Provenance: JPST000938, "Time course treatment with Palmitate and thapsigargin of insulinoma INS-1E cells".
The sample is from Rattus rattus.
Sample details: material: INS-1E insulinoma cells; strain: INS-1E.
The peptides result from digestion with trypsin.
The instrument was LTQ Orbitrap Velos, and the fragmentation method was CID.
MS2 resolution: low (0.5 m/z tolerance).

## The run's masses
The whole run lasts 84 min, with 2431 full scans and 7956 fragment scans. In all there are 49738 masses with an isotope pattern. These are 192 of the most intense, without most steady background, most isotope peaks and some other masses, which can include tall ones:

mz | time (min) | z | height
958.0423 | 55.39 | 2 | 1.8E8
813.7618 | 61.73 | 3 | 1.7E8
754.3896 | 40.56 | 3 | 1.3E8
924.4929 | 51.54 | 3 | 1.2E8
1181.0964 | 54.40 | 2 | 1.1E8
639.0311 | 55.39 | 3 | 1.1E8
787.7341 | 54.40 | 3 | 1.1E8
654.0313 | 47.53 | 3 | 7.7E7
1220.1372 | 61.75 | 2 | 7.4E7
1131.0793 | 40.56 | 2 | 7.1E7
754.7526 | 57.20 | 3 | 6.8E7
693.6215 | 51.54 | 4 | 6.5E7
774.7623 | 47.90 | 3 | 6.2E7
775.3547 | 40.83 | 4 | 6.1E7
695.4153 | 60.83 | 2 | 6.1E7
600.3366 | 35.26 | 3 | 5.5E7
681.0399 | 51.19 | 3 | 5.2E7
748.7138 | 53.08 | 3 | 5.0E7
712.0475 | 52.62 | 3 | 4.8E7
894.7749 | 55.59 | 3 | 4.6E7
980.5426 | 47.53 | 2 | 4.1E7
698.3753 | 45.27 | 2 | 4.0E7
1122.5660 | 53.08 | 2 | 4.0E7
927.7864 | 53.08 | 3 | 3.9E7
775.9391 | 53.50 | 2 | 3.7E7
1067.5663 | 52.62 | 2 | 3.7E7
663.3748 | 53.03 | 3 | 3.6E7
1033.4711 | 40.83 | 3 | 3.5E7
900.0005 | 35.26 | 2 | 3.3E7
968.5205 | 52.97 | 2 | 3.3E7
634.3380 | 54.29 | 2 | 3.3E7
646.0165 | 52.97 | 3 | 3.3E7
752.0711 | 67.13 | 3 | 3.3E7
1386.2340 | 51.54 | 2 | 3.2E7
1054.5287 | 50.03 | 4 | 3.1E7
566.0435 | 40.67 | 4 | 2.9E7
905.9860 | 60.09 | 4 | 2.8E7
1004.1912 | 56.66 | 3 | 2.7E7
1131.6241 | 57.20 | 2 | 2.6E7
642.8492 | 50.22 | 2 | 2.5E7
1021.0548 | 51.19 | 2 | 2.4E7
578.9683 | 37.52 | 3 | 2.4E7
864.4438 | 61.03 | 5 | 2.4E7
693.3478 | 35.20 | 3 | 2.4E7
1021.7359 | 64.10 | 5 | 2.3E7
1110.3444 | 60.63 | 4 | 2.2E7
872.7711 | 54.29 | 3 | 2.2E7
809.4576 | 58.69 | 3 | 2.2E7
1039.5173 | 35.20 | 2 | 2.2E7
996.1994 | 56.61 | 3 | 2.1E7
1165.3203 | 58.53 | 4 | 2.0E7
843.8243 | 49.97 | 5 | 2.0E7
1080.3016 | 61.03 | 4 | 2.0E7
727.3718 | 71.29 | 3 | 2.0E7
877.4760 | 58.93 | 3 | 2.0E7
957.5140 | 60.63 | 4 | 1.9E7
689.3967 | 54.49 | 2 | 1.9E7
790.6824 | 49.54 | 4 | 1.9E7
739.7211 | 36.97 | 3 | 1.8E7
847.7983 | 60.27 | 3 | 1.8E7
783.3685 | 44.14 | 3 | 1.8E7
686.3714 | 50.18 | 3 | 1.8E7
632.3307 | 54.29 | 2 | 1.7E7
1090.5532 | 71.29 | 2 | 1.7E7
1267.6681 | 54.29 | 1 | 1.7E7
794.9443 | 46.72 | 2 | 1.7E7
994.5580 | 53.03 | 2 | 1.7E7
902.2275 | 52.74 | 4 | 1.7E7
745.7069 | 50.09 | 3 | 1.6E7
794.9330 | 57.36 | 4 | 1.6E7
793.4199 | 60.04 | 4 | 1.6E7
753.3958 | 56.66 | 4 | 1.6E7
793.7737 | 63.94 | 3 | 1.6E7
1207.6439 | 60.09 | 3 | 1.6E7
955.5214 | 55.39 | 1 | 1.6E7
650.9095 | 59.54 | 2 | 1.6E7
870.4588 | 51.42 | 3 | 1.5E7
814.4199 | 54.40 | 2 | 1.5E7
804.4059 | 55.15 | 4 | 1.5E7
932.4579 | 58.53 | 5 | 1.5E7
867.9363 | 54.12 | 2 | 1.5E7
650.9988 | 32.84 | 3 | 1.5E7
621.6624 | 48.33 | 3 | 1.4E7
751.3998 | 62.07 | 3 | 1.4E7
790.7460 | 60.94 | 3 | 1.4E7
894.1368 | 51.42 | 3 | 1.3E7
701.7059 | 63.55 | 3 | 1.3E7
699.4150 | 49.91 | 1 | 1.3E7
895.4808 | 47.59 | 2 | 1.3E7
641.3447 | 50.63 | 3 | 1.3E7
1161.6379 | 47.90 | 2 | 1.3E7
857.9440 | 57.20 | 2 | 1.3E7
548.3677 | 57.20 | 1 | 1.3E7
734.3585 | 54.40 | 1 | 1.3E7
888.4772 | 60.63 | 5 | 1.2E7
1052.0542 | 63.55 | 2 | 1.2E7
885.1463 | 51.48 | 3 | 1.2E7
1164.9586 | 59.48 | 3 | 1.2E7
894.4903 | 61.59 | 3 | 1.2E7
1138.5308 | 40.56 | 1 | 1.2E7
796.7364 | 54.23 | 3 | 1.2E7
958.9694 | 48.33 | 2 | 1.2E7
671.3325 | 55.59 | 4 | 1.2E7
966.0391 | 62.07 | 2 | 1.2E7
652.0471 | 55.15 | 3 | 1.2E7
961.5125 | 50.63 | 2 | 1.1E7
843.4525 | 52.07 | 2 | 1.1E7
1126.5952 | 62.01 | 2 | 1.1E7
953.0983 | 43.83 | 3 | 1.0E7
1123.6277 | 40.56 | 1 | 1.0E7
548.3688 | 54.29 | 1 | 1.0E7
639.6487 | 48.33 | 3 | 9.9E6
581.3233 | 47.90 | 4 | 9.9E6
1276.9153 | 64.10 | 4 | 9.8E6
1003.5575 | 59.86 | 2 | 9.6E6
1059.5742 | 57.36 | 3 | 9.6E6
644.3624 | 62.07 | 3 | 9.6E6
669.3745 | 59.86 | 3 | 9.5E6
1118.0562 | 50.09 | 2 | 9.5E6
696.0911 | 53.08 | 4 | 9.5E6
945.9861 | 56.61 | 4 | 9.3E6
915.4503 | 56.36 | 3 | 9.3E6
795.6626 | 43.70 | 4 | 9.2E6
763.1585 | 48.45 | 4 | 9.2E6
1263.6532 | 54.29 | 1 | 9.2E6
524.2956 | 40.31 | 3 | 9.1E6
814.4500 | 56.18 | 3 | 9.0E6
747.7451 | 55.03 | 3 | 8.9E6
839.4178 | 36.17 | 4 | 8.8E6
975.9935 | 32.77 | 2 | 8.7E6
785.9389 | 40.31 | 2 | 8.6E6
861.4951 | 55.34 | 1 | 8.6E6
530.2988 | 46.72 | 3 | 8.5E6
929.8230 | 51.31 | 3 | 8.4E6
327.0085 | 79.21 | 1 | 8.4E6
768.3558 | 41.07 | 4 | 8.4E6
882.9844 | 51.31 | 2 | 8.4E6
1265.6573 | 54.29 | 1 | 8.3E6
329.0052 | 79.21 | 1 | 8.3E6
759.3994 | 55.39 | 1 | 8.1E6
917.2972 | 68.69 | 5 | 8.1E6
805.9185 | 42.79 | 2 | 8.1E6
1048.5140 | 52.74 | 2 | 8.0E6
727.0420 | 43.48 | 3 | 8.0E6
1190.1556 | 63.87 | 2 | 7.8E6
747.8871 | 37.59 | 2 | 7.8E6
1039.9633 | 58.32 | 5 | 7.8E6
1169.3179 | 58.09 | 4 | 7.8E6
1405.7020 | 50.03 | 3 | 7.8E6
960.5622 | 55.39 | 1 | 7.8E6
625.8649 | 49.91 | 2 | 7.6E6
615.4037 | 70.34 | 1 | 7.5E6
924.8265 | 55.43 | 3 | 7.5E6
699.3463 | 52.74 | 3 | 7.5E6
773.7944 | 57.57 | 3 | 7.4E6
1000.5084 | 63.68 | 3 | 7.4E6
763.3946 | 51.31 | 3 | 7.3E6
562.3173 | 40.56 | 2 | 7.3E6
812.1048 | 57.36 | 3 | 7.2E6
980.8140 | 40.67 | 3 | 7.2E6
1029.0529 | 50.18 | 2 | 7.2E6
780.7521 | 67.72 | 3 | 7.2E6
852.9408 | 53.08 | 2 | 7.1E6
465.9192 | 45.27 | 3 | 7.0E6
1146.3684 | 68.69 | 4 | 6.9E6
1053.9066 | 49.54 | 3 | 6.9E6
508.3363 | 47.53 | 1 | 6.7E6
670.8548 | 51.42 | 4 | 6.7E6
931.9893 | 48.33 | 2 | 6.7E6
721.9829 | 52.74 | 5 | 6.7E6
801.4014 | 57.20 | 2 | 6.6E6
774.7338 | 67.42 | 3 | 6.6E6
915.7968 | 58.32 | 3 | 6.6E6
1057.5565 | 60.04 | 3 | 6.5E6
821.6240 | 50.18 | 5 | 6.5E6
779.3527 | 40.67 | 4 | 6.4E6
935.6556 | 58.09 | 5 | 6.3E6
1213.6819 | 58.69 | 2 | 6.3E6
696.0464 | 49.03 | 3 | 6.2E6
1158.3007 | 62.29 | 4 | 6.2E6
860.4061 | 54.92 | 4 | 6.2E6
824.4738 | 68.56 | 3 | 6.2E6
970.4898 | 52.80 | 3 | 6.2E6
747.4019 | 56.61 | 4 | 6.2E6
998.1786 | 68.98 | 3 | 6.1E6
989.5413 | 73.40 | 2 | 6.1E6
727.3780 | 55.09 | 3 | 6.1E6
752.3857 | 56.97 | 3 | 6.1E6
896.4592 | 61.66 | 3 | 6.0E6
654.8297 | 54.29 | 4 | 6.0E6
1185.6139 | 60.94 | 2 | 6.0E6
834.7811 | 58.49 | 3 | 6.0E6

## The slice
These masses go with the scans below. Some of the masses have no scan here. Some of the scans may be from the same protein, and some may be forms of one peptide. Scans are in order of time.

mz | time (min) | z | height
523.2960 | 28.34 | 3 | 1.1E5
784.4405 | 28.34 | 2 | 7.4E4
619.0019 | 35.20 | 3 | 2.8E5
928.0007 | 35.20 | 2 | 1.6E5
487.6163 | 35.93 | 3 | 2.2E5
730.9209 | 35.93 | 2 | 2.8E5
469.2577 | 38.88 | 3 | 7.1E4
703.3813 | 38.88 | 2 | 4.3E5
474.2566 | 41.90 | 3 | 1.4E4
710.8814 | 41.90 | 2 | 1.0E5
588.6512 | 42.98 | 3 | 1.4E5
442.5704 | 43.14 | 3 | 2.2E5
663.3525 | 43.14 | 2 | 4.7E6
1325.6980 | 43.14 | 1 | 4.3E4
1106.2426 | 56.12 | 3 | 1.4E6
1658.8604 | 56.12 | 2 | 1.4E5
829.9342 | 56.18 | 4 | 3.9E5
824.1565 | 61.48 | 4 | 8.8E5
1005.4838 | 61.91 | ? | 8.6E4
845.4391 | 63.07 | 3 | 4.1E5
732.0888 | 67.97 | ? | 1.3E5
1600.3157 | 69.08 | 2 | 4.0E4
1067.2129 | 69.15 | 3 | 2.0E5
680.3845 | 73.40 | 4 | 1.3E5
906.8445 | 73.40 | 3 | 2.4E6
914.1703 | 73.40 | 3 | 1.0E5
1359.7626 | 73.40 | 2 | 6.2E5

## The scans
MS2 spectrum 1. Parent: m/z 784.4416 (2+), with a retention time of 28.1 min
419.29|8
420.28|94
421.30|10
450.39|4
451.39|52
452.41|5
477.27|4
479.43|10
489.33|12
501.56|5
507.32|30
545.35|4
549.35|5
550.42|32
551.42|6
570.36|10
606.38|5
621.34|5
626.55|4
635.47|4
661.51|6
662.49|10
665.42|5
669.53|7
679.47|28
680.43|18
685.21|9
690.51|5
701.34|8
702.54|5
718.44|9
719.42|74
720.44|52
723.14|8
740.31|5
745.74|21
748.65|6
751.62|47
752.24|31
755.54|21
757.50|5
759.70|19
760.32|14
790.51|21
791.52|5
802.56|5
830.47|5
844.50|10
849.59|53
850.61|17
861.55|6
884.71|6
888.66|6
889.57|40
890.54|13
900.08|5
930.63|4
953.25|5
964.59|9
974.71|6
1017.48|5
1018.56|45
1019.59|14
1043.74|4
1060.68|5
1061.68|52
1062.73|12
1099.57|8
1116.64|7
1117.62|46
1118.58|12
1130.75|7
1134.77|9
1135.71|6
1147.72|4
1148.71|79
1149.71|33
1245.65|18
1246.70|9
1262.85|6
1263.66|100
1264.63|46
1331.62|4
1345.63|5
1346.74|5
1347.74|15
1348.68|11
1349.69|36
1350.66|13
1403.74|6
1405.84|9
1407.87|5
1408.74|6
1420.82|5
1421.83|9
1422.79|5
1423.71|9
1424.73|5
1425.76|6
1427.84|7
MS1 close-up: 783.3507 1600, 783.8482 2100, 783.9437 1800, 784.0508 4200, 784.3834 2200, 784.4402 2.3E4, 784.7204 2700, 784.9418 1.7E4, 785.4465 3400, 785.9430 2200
Annotation: 420.28 (b1); 421.30 (b1 13C); 451.39 (y1); 452.41 (y1 13C); 479.43 (a2); 489.33 (b2-H2O); 507.32 (b2); 550.42 (y2); 551.42 (y2 13C); 661.51 (y3-H2O); 662.49 (y3-NH3); 679.47 (y3); 701.34 (b4-H2O); 719.42 (b4); 790.51 (b5); 791.52 (b5 13C); 849.59 (y5); 850.61 (y5 13C); 861.55 (a6); 889.57 (b6); 890.54 (b6 13C); 964.59 (y6); 1018.56 (b7); 1019.59 (b7 13C); 1043.74 (y7-H2O); 1061.68 (y7); 1062.73 (y7 13C); 1099.57 (b8-H2O); 1117.62 (b8); 1118.58 (b8 13C); 1130.75 (y8-H2O); 1148.71 (y8); 1149.71 (y8 13C)
Proposed peptide: (itraq8)-DSPDAVEVK(itraq8)
How sure: 99%

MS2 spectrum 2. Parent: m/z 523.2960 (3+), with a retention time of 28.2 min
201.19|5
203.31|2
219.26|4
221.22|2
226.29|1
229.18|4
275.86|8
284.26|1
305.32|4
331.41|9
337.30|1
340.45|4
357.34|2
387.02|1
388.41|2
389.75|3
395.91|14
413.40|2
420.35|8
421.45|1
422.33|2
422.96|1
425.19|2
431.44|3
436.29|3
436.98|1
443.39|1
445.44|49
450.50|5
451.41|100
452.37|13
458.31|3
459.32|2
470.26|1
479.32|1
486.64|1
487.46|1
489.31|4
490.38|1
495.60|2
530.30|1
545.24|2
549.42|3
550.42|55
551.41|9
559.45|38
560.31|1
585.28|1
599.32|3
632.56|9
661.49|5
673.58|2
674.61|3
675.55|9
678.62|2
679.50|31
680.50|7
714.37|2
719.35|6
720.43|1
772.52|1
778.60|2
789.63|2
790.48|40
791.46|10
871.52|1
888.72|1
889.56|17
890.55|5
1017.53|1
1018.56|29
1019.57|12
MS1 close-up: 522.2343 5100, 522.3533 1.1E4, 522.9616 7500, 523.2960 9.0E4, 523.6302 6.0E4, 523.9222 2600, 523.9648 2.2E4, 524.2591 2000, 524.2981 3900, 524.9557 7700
The same neutral mass as scan 1, at another charge and at about the same time. Shared peaks include that scan's b1, b4, b5, b6, b7, y1, y2 and y3.
Annotation: 275.86 (y2++); 340.45 (y3++); 389.75 (y4++); 395.91 (b5++); 420.35 (b1); 421.45 (b1 13C); 436.29 (b6-H2O++); 445.44 (b6++); 451.41 (y1); 452.37 (y1 13C); 489.31 (b2-H2O); 490.38 (b2-H2O 13C); 550.42 (y2); 551.41 (y2 13C); 559.45 (b8++); 661.49 (y3-H2O); 679.50 (y3); 680.50 (y3 13C); 719.35 (b4); 720.43 (b4 13C); 778.60 (y4); 790.48 (b5); 791.46 (b5 13C); 889.56 (b6); 890.55 (b6 13C); 1018.56 (b7); 1019.57 (b7 13C)
Proposed peptide: (itraq8)-DSPDAVEVK(itraq8)
How sure: 99%

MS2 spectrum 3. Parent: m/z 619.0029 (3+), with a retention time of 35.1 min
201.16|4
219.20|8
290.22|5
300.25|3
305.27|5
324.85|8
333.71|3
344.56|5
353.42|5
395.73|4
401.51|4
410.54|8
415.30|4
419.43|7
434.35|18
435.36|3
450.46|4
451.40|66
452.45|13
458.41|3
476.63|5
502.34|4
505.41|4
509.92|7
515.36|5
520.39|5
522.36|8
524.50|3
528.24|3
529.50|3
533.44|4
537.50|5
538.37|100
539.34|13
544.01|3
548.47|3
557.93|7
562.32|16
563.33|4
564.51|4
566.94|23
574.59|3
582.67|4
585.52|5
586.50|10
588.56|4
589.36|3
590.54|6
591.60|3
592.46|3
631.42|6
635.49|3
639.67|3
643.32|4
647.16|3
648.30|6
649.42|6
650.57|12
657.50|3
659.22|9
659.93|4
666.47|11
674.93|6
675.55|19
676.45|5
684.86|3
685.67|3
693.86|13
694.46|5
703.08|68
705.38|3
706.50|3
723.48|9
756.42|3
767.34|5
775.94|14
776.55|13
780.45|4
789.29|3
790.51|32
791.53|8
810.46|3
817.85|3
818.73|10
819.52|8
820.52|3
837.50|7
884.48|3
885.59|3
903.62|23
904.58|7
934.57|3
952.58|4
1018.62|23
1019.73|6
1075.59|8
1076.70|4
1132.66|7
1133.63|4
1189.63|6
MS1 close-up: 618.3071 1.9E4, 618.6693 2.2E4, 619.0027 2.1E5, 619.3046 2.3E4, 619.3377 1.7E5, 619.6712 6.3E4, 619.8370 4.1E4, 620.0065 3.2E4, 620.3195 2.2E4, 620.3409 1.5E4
Annotation: 419.43 (y6++); 434.35 (b1); 435.36 (b1 13C); 451.40 (y1); 452.45 (y1 13C); 520.39 (y2-H2O); 533.44 (y8++); 538.37 (y2 or b7++); 562.32 (b2); 563.33 (b2 13C); 566.94 (b8++); 586.50 (b9-H2O++); 650.57 (b10-H2O++); 657.50 (b3-H2O); 659.22 (b10++); 666.47 (y3); 675.55 (b3); 676.45 (b3 13C); 693.86 (b11-H2O++); 703.08 (b11++); 723.48 (y4); 780.45 (y5); 790.51 (b4); 791.53 (b4 13C); 837.50 (y6); 903.62 (b5); 904.58 (b5 13C); 952.58 (y7); 1018.62 (b6); 1019.73 (b6 13C); 1075.59 (b7); 1076.70 (b7 13C); 1132.66 (b8); 1133.63 (b8 13C); 1189.63 (b9)
Proposed peptide: (itraq8)-EQLDLDGGGQSK(itraq8)
How sure: 99%

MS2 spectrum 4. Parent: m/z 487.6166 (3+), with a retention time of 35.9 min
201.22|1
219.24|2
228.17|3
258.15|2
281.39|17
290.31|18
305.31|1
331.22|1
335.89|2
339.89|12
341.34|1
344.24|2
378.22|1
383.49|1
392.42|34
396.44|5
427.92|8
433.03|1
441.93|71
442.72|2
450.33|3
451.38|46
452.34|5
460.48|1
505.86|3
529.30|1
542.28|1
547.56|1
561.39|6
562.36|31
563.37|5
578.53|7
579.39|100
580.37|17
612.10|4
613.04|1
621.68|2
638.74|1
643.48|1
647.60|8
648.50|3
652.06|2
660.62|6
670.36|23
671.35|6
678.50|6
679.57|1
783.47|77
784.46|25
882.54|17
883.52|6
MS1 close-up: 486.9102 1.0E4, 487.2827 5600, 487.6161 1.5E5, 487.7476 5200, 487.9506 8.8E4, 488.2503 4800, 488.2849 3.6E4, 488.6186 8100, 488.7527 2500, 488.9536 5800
Annotation: 290.31 (y2++); 335.89 (b5++); 339.89 (y3++); 392.42 (b6++); 441.93 (b7++); 451.38 (y1); 452.34 (y1 13C); 505.86 (b8++); 542.28 (b4); 561.39 (y2-H2O); 562.36 (y2-NH3); 563.37 (y2-NH3 13C); 579.39 (y2); 580.37 (y2 13C); 670.36 (b5); 671.35 (b5 13C); 678.50 (y3); 679.57 (y3 13C); 783.47 (b6); 784.46 (b6 13C); 882.54 (b7); 883.52 (b7 13C)
Proposed peptide: (ac)-VDREQLVQK(itraq8)
How sure: 99%

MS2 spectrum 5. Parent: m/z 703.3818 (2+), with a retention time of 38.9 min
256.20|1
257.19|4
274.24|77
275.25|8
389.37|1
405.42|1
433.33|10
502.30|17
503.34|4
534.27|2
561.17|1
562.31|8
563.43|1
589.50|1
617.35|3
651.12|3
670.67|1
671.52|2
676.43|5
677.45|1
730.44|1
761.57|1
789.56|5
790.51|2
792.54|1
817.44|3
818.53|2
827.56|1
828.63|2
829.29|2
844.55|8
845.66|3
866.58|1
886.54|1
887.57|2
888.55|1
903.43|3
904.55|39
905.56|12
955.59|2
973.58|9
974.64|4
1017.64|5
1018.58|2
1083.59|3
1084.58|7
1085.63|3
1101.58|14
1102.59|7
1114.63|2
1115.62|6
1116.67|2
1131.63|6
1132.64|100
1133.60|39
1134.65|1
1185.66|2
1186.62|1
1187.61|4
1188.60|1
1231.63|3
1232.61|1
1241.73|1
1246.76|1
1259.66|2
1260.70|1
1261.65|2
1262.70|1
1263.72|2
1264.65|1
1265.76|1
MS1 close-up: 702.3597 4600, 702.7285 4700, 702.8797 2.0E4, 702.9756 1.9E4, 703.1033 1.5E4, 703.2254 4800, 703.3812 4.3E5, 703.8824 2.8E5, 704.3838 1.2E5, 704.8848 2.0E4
Annotation: 257.19 (y2-NH3); 274.24 (y2); 433.33 (b1); 502.30 (y4); 503.34 (y4 13C); 562.31 (b2); 563.43 (b2 13C); 617.35 (y5); 676.43 (b3); 677.45 (b3 13C); 789.56 (b4); 790.51 (b4 13C); 844.55 (y7); 845.66 (y7 13C); 887.57 (b5-NH3); 888.55 (b5-NH3 13C); 904.55 (b5); 905.56 (b5 13C); 955.59 (y8-H2O); 973.58 (y8); 974.64 (y8 13C); 1017.64 (b6); 1018.58 (b6 13C); 1115.62 (b7-NH3); 1116.67 (b7-NH3 13C); 1132.64 (b7); 1133.60 (b7 13C); 1231.63 (b8); 1232.61 (b8 13C)
Proposed peptide: (itraq8)-QENLDIDVR
How sure: 99%

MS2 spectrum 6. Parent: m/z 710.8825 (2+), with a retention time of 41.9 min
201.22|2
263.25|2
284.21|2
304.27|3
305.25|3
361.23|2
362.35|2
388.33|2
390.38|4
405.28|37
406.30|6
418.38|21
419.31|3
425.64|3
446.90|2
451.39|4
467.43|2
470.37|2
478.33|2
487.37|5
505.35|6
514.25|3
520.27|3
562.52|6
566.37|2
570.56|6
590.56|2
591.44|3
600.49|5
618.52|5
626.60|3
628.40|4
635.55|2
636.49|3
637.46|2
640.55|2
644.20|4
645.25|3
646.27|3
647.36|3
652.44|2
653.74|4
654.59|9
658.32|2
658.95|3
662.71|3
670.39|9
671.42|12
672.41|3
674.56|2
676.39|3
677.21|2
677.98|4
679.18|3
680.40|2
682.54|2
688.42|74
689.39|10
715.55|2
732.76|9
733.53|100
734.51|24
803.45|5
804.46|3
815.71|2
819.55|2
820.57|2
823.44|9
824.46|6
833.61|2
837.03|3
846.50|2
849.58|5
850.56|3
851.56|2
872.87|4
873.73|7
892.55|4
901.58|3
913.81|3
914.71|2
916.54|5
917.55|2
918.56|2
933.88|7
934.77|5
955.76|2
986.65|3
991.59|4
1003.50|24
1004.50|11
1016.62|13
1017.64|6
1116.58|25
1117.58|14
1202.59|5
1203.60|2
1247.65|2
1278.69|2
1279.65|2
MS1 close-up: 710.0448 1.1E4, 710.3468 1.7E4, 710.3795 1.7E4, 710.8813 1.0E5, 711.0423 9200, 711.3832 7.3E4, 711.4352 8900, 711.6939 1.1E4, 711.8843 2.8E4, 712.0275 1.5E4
Annotation: 304.27 (y2); 390.38 (a1); 405.28 (y3); 406.30 (y3 13C); 418.38 (b1); 419.31 (b1 13C); 487.37 (b2-H2O); 505.35 (b2); 520.27 (y4); 590.56 (a3); 600.49 (b3-H2O); 618.52 (b3); 670.39 (y6-H2O); 671.42 (y6-NH3); 672.41 (y6-NH3 13C); 688.42 (y6); 689.39 (y6 13C); 733.53 (b4); 734.51 (b4 13C); 803.45 (y7); 804.46 (y7 13C); 901.58 (b6); 916.54 (y8); 917.55 (y8 13C); 1003.50 (y9); 1004.50 (y9 13C); 1016.62 (b7); 1017.64 (b7 13C)
Proposed peptide: (itraq8)-LSLDPADTER
How sure: 99%

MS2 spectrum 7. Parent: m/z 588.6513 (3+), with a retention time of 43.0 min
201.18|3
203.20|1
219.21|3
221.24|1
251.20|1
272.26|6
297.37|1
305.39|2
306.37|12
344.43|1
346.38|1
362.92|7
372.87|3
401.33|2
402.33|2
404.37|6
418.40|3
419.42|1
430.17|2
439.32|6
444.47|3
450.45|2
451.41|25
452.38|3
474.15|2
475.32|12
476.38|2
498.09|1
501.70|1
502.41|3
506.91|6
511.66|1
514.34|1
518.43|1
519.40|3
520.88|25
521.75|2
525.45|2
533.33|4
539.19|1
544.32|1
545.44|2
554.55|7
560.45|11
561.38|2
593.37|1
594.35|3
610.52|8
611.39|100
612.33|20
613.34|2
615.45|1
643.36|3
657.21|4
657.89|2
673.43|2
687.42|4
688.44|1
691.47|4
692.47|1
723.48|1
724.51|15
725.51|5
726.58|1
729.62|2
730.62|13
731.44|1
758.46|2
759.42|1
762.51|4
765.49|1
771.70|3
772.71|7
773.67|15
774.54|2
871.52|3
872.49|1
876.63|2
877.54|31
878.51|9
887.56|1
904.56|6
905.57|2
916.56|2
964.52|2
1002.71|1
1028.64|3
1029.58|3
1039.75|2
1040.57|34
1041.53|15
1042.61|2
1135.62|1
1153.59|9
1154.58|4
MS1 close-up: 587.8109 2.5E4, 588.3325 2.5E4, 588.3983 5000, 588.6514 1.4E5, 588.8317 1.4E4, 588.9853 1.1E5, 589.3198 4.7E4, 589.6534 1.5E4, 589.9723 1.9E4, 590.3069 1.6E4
Annotation: 306.37 (y2++); 362.92 (y3++); 372.87 (b5-H2O++); 404.37 (b1); 439.32 (b6++); 444.47 (y4++); 451.41 (y1); 452.38 (y1 13C); 519.40 (b2); 520.88 (b7++); 594.35 (y2-NH3); 611.39 (y2); 612.33 (y2 13C); 691.47 (b4); 692.47 (b4 13C); 724.51 (y3); 725.51 (y3 13C); 762.51 (b5); 877.54 (b6); 878.51 (b6 13C); 1040.57 (b7); 1041.53 (b7 13C); 1153.59 (b8); 1154.58 (b8 13C)
Proposed peptide: (itraq8)-VDATADYIC(cam)K(itraq8)
How sure: 99%

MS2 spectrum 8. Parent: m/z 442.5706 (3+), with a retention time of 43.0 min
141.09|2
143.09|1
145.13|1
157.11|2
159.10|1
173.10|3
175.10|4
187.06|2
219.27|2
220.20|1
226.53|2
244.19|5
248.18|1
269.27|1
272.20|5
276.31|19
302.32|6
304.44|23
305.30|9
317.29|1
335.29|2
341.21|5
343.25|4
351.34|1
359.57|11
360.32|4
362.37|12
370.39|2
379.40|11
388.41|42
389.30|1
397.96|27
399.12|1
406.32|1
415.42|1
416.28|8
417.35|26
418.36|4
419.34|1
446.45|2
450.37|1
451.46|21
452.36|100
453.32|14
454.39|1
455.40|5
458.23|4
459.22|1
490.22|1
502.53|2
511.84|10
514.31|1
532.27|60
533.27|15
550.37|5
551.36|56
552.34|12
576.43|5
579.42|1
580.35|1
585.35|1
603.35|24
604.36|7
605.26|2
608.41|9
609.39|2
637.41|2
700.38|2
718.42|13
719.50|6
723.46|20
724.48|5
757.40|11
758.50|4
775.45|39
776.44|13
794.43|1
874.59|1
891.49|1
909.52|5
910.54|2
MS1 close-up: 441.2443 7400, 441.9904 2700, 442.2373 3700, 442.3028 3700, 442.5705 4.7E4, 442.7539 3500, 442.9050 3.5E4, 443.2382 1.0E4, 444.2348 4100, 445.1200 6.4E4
Annotation: 175.10 (y1); 276.31 (b2++); 302.32 (y5++); 359.57 (y6++); 362.37 (b4++); 379.40 (y7-H2O++); 388.41 (y7++); 397.96 (b5++); 417.35 (y3); 418.36 (y3 13C); 452.36 (b1); 453.32 (b1 13C); 455.40 (b6++); 511.84 (b7++); 532.27 (y4); 533.27 (y4 13C); 551.36 (b2); 552.34 (b2 13C); 576.43 (b8++); 603.35 (y5); 604.36 (y5 13C); 608.41 (b3); 609.39 (b3 13C); 700.38 (y6-H2O); 718.42 (y6); 719.50 (y6 13C); 723.46 (b4); 724.48 (b4 13C); 757.40 (y7-H2O); 758.50 (y7-H2O 13C); 775.45 (y7); 776.44 (y7 13C); 909.52 (b6); 910.54 (b6 13C)
Proposed peptide: (itraq8)-FVGDADLER
How sure: 99%

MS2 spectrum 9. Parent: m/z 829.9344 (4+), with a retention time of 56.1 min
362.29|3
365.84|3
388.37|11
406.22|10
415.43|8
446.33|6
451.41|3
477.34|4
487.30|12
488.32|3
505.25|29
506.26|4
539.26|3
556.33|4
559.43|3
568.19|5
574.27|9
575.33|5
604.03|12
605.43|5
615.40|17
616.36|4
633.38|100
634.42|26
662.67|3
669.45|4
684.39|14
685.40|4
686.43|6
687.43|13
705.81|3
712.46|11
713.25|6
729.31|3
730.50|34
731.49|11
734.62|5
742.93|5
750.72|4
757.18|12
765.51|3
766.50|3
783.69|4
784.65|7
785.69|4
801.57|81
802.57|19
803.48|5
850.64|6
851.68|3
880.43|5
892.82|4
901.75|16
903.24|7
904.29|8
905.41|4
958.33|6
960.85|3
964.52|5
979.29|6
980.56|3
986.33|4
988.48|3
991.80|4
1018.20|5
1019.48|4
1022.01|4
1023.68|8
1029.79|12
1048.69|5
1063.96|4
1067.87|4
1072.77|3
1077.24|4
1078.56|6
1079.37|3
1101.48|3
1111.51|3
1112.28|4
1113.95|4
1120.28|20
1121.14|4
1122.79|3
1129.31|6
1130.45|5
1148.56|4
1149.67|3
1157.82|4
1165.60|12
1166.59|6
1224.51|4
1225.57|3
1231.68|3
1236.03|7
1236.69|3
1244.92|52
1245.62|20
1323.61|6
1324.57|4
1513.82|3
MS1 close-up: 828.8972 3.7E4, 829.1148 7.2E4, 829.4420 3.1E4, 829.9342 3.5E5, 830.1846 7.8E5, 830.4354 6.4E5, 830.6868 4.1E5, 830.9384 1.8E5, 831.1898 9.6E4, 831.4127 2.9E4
Annotation: 406.22 (b1); 415.43 (b5++); 446.33 (y4); 477.34 (a2); 487.30 (b2-H2O); 488.32 (b2-H2O 13C); 505.25 (b2); 506.26 (b2 13C); 556.33 (y5-H2O); 574.27 (y5); 575.33 (y5 13C); 615.40 (b3-H2O); 633.38 (b3); 634.42 (b3 13C); 687.43 (y6); 712.46 (b4-H2O); 730.50 (b4); 731.49 (b4 13C); 757.18 (b12++); 801.57 (a5); 964.52 (y8); 1078.56 (y9); 1079.37 (y9 13C); 1120.28 (b20++); 1148.56 (y10-NH3); 1149.67 (y10-NH3 13C); 1165.60 (y10); 1166.59 (y10 13C); 1244.92 (y24++)
Proposed peptide: (itraq8)-TVQPVPM(ox)GPDGLPVDASAVSNNYIQTLGR
How sure: 99%

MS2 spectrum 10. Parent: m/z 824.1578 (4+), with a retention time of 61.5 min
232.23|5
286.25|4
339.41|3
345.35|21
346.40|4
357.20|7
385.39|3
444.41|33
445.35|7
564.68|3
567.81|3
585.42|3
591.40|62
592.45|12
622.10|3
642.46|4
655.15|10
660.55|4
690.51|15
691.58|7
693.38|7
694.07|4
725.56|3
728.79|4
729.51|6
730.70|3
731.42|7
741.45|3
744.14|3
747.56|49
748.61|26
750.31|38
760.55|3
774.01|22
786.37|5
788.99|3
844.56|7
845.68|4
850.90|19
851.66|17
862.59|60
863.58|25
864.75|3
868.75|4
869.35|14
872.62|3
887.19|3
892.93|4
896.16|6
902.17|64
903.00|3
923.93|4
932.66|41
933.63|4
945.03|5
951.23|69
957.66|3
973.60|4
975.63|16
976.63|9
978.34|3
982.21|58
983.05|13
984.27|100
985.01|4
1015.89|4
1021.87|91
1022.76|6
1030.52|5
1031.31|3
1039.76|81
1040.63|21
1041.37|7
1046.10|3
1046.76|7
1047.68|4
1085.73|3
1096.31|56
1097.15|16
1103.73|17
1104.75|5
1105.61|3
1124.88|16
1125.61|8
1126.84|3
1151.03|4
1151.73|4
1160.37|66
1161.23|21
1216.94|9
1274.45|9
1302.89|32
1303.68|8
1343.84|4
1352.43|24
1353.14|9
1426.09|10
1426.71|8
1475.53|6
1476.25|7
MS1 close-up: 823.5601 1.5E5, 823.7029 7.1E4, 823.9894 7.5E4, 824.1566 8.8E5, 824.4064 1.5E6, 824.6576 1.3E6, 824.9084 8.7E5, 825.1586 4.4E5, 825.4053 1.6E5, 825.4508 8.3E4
Annotation: 232.23 (y2); 345.35 (y3); 444.41 (y4); 445.35 (y4 13C); 591.40 (y5); 592.45 (y5 13C); 690.51 (y6); 691.58 (y6 13C); 693.38 (b9++); 747.56 (y7); 748.61 (y7 13C); 844.56 (y8-H2O); 845.68 (y8-H2O 13C); 850.90 (b12++); 862.59 (y8); 863.58 (y8 13C); 932.66 (b13++); 957.66 (y9-H2O); 975.63 (y9); 976.63 (y9 13C); 982.21 (b14++); 1039.76 (b15++); 1046.76 (y10); 1047.68 (y10 13C); 1085.73 (y11-H2O); 1096.31 (b16++); 1103.73 (y11); 1104.75 (y11 13C); 1124.88 (b17++); 1160.37 (b18++); 1216.94 (b19++ or y12); 1274.45 (b20++); 1302.89 (b21++); 1352.43 (b22++); 1426.09 (b23++)
Proposed peptide: (itraq8)-NC(cam)GSFTREEADEYVDIGALN(deam)GVFVLGR
How sure: 98%

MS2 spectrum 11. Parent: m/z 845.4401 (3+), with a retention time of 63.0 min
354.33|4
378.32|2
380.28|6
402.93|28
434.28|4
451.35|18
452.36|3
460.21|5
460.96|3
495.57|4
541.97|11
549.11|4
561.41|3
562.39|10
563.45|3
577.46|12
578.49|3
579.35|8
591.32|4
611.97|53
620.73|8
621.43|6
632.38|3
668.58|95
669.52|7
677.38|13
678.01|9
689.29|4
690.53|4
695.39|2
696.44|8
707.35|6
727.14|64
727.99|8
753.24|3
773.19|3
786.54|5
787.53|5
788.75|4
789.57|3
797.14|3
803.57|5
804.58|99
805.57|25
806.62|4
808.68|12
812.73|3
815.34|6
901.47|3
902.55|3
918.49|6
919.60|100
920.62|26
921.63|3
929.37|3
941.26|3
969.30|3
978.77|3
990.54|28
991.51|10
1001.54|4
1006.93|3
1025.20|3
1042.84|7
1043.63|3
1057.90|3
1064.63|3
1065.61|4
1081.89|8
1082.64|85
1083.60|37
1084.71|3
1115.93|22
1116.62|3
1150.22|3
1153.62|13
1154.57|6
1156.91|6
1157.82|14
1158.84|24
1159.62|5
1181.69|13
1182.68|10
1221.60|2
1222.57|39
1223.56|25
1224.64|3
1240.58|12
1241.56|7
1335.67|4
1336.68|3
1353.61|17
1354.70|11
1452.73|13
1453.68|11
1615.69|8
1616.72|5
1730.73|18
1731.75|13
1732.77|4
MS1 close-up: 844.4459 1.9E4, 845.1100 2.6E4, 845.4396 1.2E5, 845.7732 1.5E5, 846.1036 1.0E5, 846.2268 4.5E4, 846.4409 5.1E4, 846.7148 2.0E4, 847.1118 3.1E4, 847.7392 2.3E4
Annotation: 354.33 (y3++); 402.93 (y4++); 434.28 (b1); 451.35 (y1); 452.36 (y1 13C); 541.97 (y6++); 561.41 (y2-H2O); 562.39 (y2-NH3); 563.45 (y2-NH3 13C); 577.46 (b6++); 579.35 (y2); 591.32 (y7++); 611.97 (b7-H2O++); 668.58 (b8-H2O++ or a3); 677.38 (b8++); 696.44 (b3); 727.14 (b9++); 773.19 (y10++); 786.54 (y4-H2O); 787.53 (y4-NH3); 804.58 (y4); 805.57 (y4 13C); 808.68 (b10++); 902.55 (y5-NH3); 919.60 (y5); 920.62 (y5 13C); 990.54 (b5); 991.51 (b5 13C); 1064.63 (y6-H2O); 1065.61 (y6-NH3); 1082.64 (y6); 1083.60 (y6 13C); 1153.62 (b6); 1154.57 (b6 13C); 1181.69 (y7); 1182.68 (y7 13C); 1222.57 (b7-H2O); 1223.56 (b7-H2O 13C); 1240.58 (b7); 1241.56 (b7 13C); 1335.67 (b8-H2O); 1336.68 (b8-H2O 13C); 1353.61 (b8); 1354.70 (b8 13C); 1452.73 (b9); 1453.68 (b9 13C); 1615.69 (b10); 1616.72 (b10 13C); 1730.73 (b11); 1731.75 (b11 13C)
Proposed peptide: (itraq8)-EDFFFYSLVYDPQQK(itraq8)
How sure: 99%

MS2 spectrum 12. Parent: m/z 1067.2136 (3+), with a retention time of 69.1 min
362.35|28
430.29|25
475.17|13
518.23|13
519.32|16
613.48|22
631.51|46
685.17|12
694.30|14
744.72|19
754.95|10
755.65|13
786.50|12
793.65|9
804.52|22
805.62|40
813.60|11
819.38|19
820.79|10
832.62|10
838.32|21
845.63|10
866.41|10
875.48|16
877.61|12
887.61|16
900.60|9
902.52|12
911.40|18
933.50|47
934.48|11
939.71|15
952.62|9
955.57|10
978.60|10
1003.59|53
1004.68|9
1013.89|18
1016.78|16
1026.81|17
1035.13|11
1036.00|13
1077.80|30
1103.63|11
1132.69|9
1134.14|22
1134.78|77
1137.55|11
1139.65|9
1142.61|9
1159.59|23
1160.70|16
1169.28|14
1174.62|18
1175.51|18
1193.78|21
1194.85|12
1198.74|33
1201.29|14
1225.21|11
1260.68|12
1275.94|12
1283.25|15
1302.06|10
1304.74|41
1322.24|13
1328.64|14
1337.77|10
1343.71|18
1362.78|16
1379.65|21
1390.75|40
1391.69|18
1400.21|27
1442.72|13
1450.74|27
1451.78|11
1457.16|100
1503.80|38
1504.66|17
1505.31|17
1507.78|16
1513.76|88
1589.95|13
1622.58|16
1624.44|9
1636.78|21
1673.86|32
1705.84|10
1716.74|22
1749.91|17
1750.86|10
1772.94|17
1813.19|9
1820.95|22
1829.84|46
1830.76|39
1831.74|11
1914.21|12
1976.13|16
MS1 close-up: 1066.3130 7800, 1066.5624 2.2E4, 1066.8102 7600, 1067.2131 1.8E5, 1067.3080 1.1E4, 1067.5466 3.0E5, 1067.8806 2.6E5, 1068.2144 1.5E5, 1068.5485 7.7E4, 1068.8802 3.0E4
Annotation: 519.32 (a2); 804.52 (y6); 819.38 (b12++); 866.41 (b13-H2O++); 875.48 (b13++); 900.60 (b6-H2O); 933.50 (y7); 934.48 (y7 13C); 939.71 (b15++); 1077.80 (b17++); 1134.14 (b18++); 1142.61 (y9-NH3); 1159.59 (y9); 1160.70 (y9 13C); 1193.78 (b8); 1194.85 (b8 13C); 1198.74 (b19++); 1379.65 (y11); 1400.21 (b22++); 1450.74 (y12); 1451.78 (y12 13C); 1457.16 (b23++); 1507.78 (b11); 1513.76 (b24++); 1636.78 (b12); 1749.91 (b13); 1750.86 (b13 13C); 1820.95 (b14)
Proposed peptide: (itraq8)-LESGVQFQNEAEIAGYILEC(cam)ENLLR
How sure: 90%

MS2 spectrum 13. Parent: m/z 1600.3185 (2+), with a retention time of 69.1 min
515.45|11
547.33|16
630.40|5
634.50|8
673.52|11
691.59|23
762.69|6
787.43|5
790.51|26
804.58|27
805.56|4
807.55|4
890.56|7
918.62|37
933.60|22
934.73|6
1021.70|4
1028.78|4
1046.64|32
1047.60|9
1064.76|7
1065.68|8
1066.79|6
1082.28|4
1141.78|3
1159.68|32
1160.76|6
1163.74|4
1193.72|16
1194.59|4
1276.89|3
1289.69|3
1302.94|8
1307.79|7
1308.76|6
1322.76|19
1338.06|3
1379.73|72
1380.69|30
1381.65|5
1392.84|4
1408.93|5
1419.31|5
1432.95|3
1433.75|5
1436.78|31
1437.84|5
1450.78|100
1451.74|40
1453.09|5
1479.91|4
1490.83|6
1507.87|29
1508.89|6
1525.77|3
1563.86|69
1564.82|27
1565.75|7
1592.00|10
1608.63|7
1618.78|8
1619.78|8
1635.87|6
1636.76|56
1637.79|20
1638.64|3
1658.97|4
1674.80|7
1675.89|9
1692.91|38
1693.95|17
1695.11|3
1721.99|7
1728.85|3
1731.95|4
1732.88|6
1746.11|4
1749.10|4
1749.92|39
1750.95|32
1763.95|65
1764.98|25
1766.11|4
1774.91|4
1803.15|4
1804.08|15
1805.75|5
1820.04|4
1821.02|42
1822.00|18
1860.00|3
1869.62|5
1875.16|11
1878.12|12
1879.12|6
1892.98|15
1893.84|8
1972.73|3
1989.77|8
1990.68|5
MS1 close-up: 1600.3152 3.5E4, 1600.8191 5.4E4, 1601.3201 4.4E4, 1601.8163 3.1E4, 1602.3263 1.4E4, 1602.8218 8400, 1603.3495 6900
The same neutral mass as scan 12, in a different charge state and at about the same time. Recurring here: that scan's b12, b13, b14, y6, y7, y9, y11 and y12.
Annotation: 515.45 (y4); 547.33 (b2); 634.50 (b3); 673.52 (b4-H2O); 691.59 (b4); 787.43 (y6-NH3); 790.51 (b5); 804.58 (y6); 805.56 (y6 13C); 890.56 (a6); 918.62 (b6); 933.60 (y7); 934.73 (y7 13C); 1046.64 (y8); 1065.68 (b7); 1066.79 (b7 13C); 1159.68 (y9); 1160.76 (y9 13C); 1193.72 (b8); 1194.59 (b8 13C); 1289.69 (b9-H2O); 1307.79 (b9); 1308.76 (b9 13C); 1322.76 (y10); 1379.73 (y11); 1380.69 (y11 13C); 1408.93 (a10); 1433.75 (y12-NH3); 1436.78 (b10); 1437.84 (b10 13C); 1450.78 (y12); 1451.74 (y12 13C); 1479.91 (a11); 1490.83 (b11-NH3); 1507.87 (b11); 1508.89 (b11 13C); 1563.86 (y13); 1564.82 (y13 13C); 1618.78 (b12-H2O); 1619.78 (b12-NH3); 1636.76 (b12); 1637.79 (b12 13C); 1675.89 (y14-NH3); 1692.91 (y14); 1693.95 (y14 13C); 1721.99 (a13); 1731.95 (b13-H2O); 1732.88 (b13-NH3); 1749.92 (b13); 1750.95 (b13 13C); 1763.95 (y15); 1764.98 (y15 13C); 1804.08 (b14-NH3); 1821.02 (b14); 1822.00 (b14 13C); 1860.00 (b15-H2O); 1878.12 (b15); 1879.12 (b15 13C); 1892.98 (y16); 1893.84 (y16 13C)
Proposed peptide: (itraq8)-LESGVQFQNEAEIAGYILEC(cam)ENLLR
How sure: 98%

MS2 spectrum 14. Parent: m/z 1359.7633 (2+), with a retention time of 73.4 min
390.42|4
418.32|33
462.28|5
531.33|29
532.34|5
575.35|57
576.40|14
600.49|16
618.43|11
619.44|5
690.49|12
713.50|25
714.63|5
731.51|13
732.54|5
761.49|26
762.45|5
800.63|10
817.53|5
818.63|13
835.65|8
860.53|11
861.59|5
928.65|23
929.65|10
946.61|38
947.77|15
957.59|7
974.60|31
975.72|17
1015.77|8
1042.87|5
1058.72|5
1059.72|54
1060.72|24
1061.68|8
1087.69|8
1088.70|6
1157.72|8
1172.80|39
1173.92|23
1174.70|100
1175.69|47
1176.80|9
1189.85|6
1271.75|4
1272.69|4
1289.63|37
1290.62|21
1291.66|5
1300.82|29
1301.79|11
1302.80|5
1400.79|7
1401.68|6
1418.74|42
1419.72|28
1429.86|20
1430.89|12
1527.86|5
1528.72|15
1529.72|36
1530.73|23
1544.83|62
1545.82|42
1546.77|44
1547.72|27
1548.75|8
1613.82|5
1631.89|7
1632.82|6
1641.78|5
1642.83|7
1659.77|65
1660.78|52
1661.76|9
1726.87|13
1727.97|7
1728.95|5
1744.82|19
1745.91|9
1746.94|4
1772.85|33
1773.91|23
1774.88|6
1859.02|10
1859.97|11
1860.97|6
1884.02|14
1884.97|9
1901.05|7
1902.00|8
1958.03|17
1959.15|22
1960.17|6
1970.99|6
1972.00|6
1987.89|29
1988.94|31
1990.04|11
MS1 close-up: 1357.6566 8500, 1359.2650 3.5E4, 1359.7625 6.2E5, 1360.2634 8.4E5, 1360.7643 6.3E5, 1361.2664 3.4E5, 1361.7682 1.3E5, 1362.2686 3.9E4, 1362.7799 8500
Annotation: 390.42 (a1); 418.32 (b1); 462.28 (y4); 531.33 (b2); 532.34 (b2 13C); 575.35 (y5); 576.40 (y5 13C); 600.49 (b3-H2O); 618.43 (b3); 619.44 (b3 13C); 690.49 (y6); 713.50 (b4-H2O); 714.63 (b4-H2O 13C); 731.51 (b4); 732.54 (b4 13C); 761.49 (y7); 762.45 (y7 13C); 800.63 (b5-H2O); 818.63 (b5); 860.53 (y8); 861.59 (y8 13C); 928.65 (b6-H2O); 946.61 (b6); 947.77 (b6 13C); 957.59 (y9-NH3); 974.60 (y9); 975.72 (y9 13C); 1059.72 (b7); 1060.72 (b7 13C); 1087.69 (y10); 1088.70 (y10 13C); 1157.72 (y11-NH3); 1172.80 (b8); 1173.92 (b8 13C); 1174.70 (y11); 1175.69 (y11 13C); 1271.75 (y12-H2O); 1289.63 (y12); 1290.62 (y12 13C); 1300.82 (b9); 1301.79 (b9 13C); 1400.79 (y13-H2O); 1418.74 (y13); 1419.72 (y13 13C); 1429.86 (b10); 1430.89 (b10 13C); 1527.86 (b11-NH3); 1528.72 (y14-H2O); 1529.72 (y14-NH3); 1530.73 (y14-NH3 13C); 1544.83 (b11); 1545.82 (b11 13C); 1546.77 (y14); 1547.72 (y14 13C); 1613.82 (b12-H2O); 1631.89 (b12); 1632.82 (b12 13C); 1641.78 (y15-H2O); 1642.83 (y15-NH3); 1659.77 (y15); 1660.78 (y15 13C); 1772.85 (y16); 1773.91 (y16 13C); 1859.02 (b14); 1859.97 (b14 13C); 1884.02 (y17-NH3); 1884.97 (y17-NH3 13C); 1901.05 (y17); 1902.00 (y17 13C); 1958.03 (b15); 1959.15 (b15 13C); 1970.99 (y18-NH3); 1972.00 (y18-NH3 13C)
Proposed peptide: (itraq8)-IISLSQLLQEDSLNVADLSSLR
How sure: 99%

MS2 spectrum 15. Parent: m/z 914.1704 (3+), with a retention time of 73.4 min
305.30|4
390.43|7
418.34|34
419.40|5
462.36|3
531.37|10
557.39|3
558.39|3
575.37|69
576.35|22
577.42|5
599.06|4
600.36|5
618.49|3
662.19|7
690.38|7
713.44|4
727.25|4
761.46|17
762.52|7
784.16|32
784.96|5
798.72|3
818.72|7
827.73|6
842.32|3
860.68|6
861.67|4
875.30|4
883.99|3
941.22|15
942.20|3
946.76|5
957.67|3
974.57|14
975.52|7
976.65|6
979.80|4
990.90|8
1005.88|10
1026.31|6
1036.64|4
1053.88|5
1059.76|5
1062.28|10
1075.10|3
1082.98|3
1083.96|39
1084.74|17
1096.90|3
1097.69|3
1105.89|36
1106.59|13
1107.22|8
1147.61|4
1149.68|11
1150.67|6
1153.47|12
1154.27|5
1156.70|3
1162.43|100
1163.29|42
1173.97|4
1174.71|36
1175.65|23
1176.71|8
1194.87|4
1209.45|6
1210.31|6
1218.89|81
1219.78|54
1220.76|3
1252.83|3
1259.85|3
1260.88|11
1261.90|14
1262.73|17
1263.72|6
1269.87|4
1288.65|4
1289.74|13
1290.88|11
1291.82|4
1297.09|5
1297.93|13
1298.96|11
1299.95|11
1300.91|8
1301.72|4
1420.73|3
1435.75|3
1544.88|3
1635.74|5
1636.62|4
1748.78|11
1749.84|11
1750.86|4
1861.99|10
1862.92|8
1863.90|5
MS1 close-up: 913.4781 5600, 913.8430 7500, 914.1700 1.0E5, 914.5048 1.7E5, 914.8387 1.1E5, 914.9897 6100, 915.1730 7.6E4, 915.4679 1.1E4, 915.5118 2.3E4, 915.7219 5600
Relative to scan 14, the neutral mass is about 21.98 Da heavier. Shared peaks include scan 14's b6, b7, y4, y5, y6, y7, y9 and y11.
Annotation: 390.43 (a1); 418.34 (b1); 419.40 (b1 13C); 462.36 (y4); 531.37 (b2); 557.39 (y5-H2O); 558.39 (y5-NH3); 575.37 (y5); 576.35 (y5 13C); 600.36 (b3-H2O); 618.49 (b3); 690.38 (y6); 713.44 (b4-H2O); 761.46 (y7); 762.52 (y7 13C); 784.16 (b11++); 883.99 (b13++); 941.22 (b14++); 946.76 (b6); 974.57 (y9); 975.52 (y9 13C); 1005.88 (y18++); 1059.76 (b7); 1062.28 (y19++); 1083.96 (b17++); 1105.89 (y20++); 1153.47 (y21-H2O++ or y21-NH3++); 1156.70 (y11-H2O); 1162.43 (y21++); 1174.71 (y11); 1175.65 (y11 13C)
Proposed peptide: (itraq8)-IISLSQLLQEDSLNVADLSSLR with a sodium ion in place of a proton (+21.982 Da) (unlocalised)
How sure: 90%

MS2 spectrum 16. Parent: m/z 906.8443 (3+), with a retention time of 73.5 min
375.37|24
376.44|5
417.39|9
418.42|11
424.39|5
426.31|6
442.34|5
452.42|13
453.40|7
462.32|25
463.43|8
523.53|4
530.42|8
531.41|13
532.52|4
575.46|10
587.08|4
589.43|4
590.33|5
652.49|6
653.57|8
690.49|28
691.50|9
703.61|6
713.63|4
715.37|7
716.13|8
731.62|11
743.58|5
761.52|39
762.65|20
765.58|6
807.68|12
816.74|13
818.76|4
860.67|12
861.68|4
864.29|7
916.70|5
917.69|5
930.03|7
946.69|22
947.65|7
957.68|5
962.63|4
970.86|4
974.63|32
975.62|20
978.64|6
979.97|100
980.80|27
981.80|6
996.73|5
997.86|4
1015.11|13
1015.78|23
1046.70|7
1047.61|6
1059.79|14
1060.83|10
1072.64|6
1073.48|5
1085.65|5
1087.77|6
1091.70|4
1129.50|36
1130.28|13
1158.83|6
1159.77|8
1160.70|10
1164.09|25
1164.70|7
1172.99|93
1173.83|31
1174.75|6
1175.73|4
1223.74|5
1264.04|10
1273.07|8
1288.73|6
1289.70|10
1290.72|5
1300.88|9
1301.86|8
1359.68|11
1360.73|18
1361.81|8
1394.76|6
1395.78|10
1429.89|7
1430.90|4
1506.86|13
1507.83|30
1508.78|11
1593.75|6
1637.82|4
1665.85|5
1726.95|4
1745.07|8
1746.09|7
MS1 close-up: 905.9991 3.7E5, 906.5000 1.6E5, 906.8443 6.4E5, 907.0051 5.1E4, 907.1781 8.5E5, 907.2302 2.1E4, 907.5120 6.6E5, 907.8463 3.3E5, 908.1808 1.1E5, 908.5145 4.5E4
The same neutral mass as scan 14, at another charge and at about the same time. Recurring here: that scan's y4, y5, y6, y7, y8, y9, y10 and y12.
Annotation: 375.37 (y3); 376.44 (y3 13C); 418.42 (b1); 462.32 (y4); 463.43 (y4 13C); 530.42 (b7++); 531.41 (b2); 532.52 (b2 13C); 575.46 (y5); 690.49 (y6); 691.50 (y6 13C); 703.61 (a4); 713.63 (b4-H2O); 731.62 (b4); 743.58 (y7-H2O); 761.52 (y7); 762.65 (y7 13C); 807.68 (b12-H2O++); 816.74 (b12++); 818.76 (b5); 860.67 (y8); 861.68 (y8 13C); 930.03 (b14++); 946.69 (b6); 947.65 (b6 13C); 957.68 (y9-NH3); 974.63 (y9); 975.62 (y9 13C); 979.97 (b15++); 1015.11 (b16++); 1059.79 (b7); 1060.83 (b7 13C); 1072.64 (b17++); 1087.77 (y10); 1129.50 (b18++); 1172.99 (b19++ or b8); 1264.04 (b21-H2O++); 1273.07 (b21++); 1289.70 (y12); 1290.72 (y12 13C); 1300.88 (b9); 1301.86 (b9 13C); 1429.89 (b10); 1430.90 (b10 13C); 1745.07 (b13); 1746.09 (b13 13C)
Proposed peptide: (itraq8)-IISLSQLLQEDSLNVADLSSLR
How sure: 99%

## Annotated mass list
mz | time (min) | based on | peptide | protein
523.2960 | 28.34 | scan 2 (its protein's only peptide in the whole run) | (itraq8)-DSPDAVEVK(itraq8) | Gtf2ird1 (rests on one peptide)
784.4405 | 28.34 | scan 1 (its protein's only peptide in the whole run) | (itraq8)-DSPDAVEVK(itraq8) | Gtf2ird1 (rests on one peptide)
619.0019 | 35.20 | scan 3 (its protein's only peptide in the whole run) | (itraq8)-EQLDLDGGGQSK(itraq8) | Zfp407 (rests on one peptide)
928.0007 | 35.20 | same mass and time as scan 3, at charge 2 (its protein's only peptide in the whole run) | (itraq8)-EQLDLDGGGQSK(itraq8) | Zfp407 (rests on one peptide)
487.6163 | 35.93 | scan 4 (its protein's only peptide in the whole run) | (ac)-VDREQLVQK(itraq8) | Ywhag (rests on one peptide)
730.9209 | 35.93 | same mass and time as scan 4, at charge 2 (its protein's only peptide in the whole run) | (ac)-VDREQLVQK(itraq8) | Ywhag (rests on one peptide)
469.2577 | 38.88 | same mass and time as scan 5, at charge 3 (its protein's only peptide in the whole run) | (itraq8)-QENLDIDVR | Adenosine deaminase-like (A0ABK0M726) (rests on one peptide)
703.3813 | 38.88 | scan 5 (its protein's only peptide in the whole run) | (itraq8)-QENLDIDVR | Adenosine deaminase-like (A0ABK0M726) (rests on one peptide)
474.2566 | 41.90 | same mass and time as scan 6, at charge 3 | (itraq8)-LSLDPADTER | Dst
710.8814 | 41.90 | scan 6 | (itraq8)-LSLDPADTER | Dst
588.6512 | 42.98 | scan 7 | (itraq8)-VDATADYIC(cam)K(itraq8) | Acly
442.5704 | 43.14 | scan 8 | (itraq8)-FVGDADLER | Ctnnd1
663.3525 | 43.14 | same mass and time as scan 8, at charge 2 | (itraq8)-FVGDADLER | Ctnnd1
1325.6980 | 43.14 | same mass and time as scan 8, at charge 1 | (itraq8)-FVGDADLER | Ctnnd1
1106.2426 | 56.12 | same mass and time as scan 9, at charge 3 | (itraq8)-TVQPVPM(ox)GPDGLPVDASAVSNNYIQTLGR | Ctnnd1
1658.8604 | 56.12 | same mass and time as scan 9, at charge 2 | (itraq8)-TVQPVPM(ox)GPDGLPVDASAVSNNYIQTLGR | Ctnnd1
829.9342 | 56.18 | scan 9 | (itraq8)-TVQPVPM(ox)GPDGLPVDASAVSNNYIQTLGR | Ctnnd1
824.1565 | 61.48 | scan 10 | (itraq8)-NC(cam)GSFTREEADEYVDIGALN(deam)GVFVLGR | Acly
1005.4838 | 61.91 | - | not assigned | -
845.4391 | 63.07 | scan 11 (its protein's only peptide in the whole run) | (itraq8)-EDFFFYSLVYDPQQK(itraq8) | Mta1 (rests on one peptide)
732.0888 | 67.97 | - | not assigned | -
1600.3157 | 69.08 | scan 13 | (itraq8)-LESGVQFQNEAEIAGYILEC(cam)ENLLR | Dst
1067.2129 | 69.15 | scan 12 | (itraq8)-LESGVQFQNEAEIAGYILEC(cam)ENLLR | Dst
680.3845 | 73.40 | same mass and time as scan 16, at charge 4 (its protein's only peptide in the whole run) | (itraq8)-IISLSQLLQEDSLNVADLSSLR | Psme2 (rests on one peptide)
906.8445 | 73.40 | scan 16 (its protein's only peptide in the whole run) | (itraq8)-IISLSQLLQEDSLNVADLSSLR | Psme2 (rests on one peptide)
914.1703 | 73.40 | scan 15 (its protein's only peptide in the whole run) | (itraq8)-IISLSQLLQEDSLNVADLSSLR, carrying a sodium ion in place of a proton (+21.982 Da) at an undetermined site | Psme2 (rests on one peptide)
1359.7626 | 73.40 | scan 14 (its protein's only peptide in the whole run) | (itraq8)-IISLSQLLQEDSLNVADLSSLR | Psme2 (rests on one peptide)

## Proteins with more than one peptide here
- Scans 6, 12 and 13: 2 peptides of Dystonin (Dst, A0A8I5ZQD4, Rattus norvegicus). These scans cover residues 596-620 and 5076-5085 of its 7701 residues.
- Scans 7 and 10: 2 peptides of ATP-citrate synthase (Acly, P16638, Rattus norvegicus). These scans cover residues 221-230 and 1038-1064 of its 1100 residues.
- Scans 8 and 9: 2 peptides of Catenin delta 1 (Ctnnd1, A0ABK0LIE1, Rattus norvegicus). These scans cover residues 69-77 and 152-180 of its 967 residues.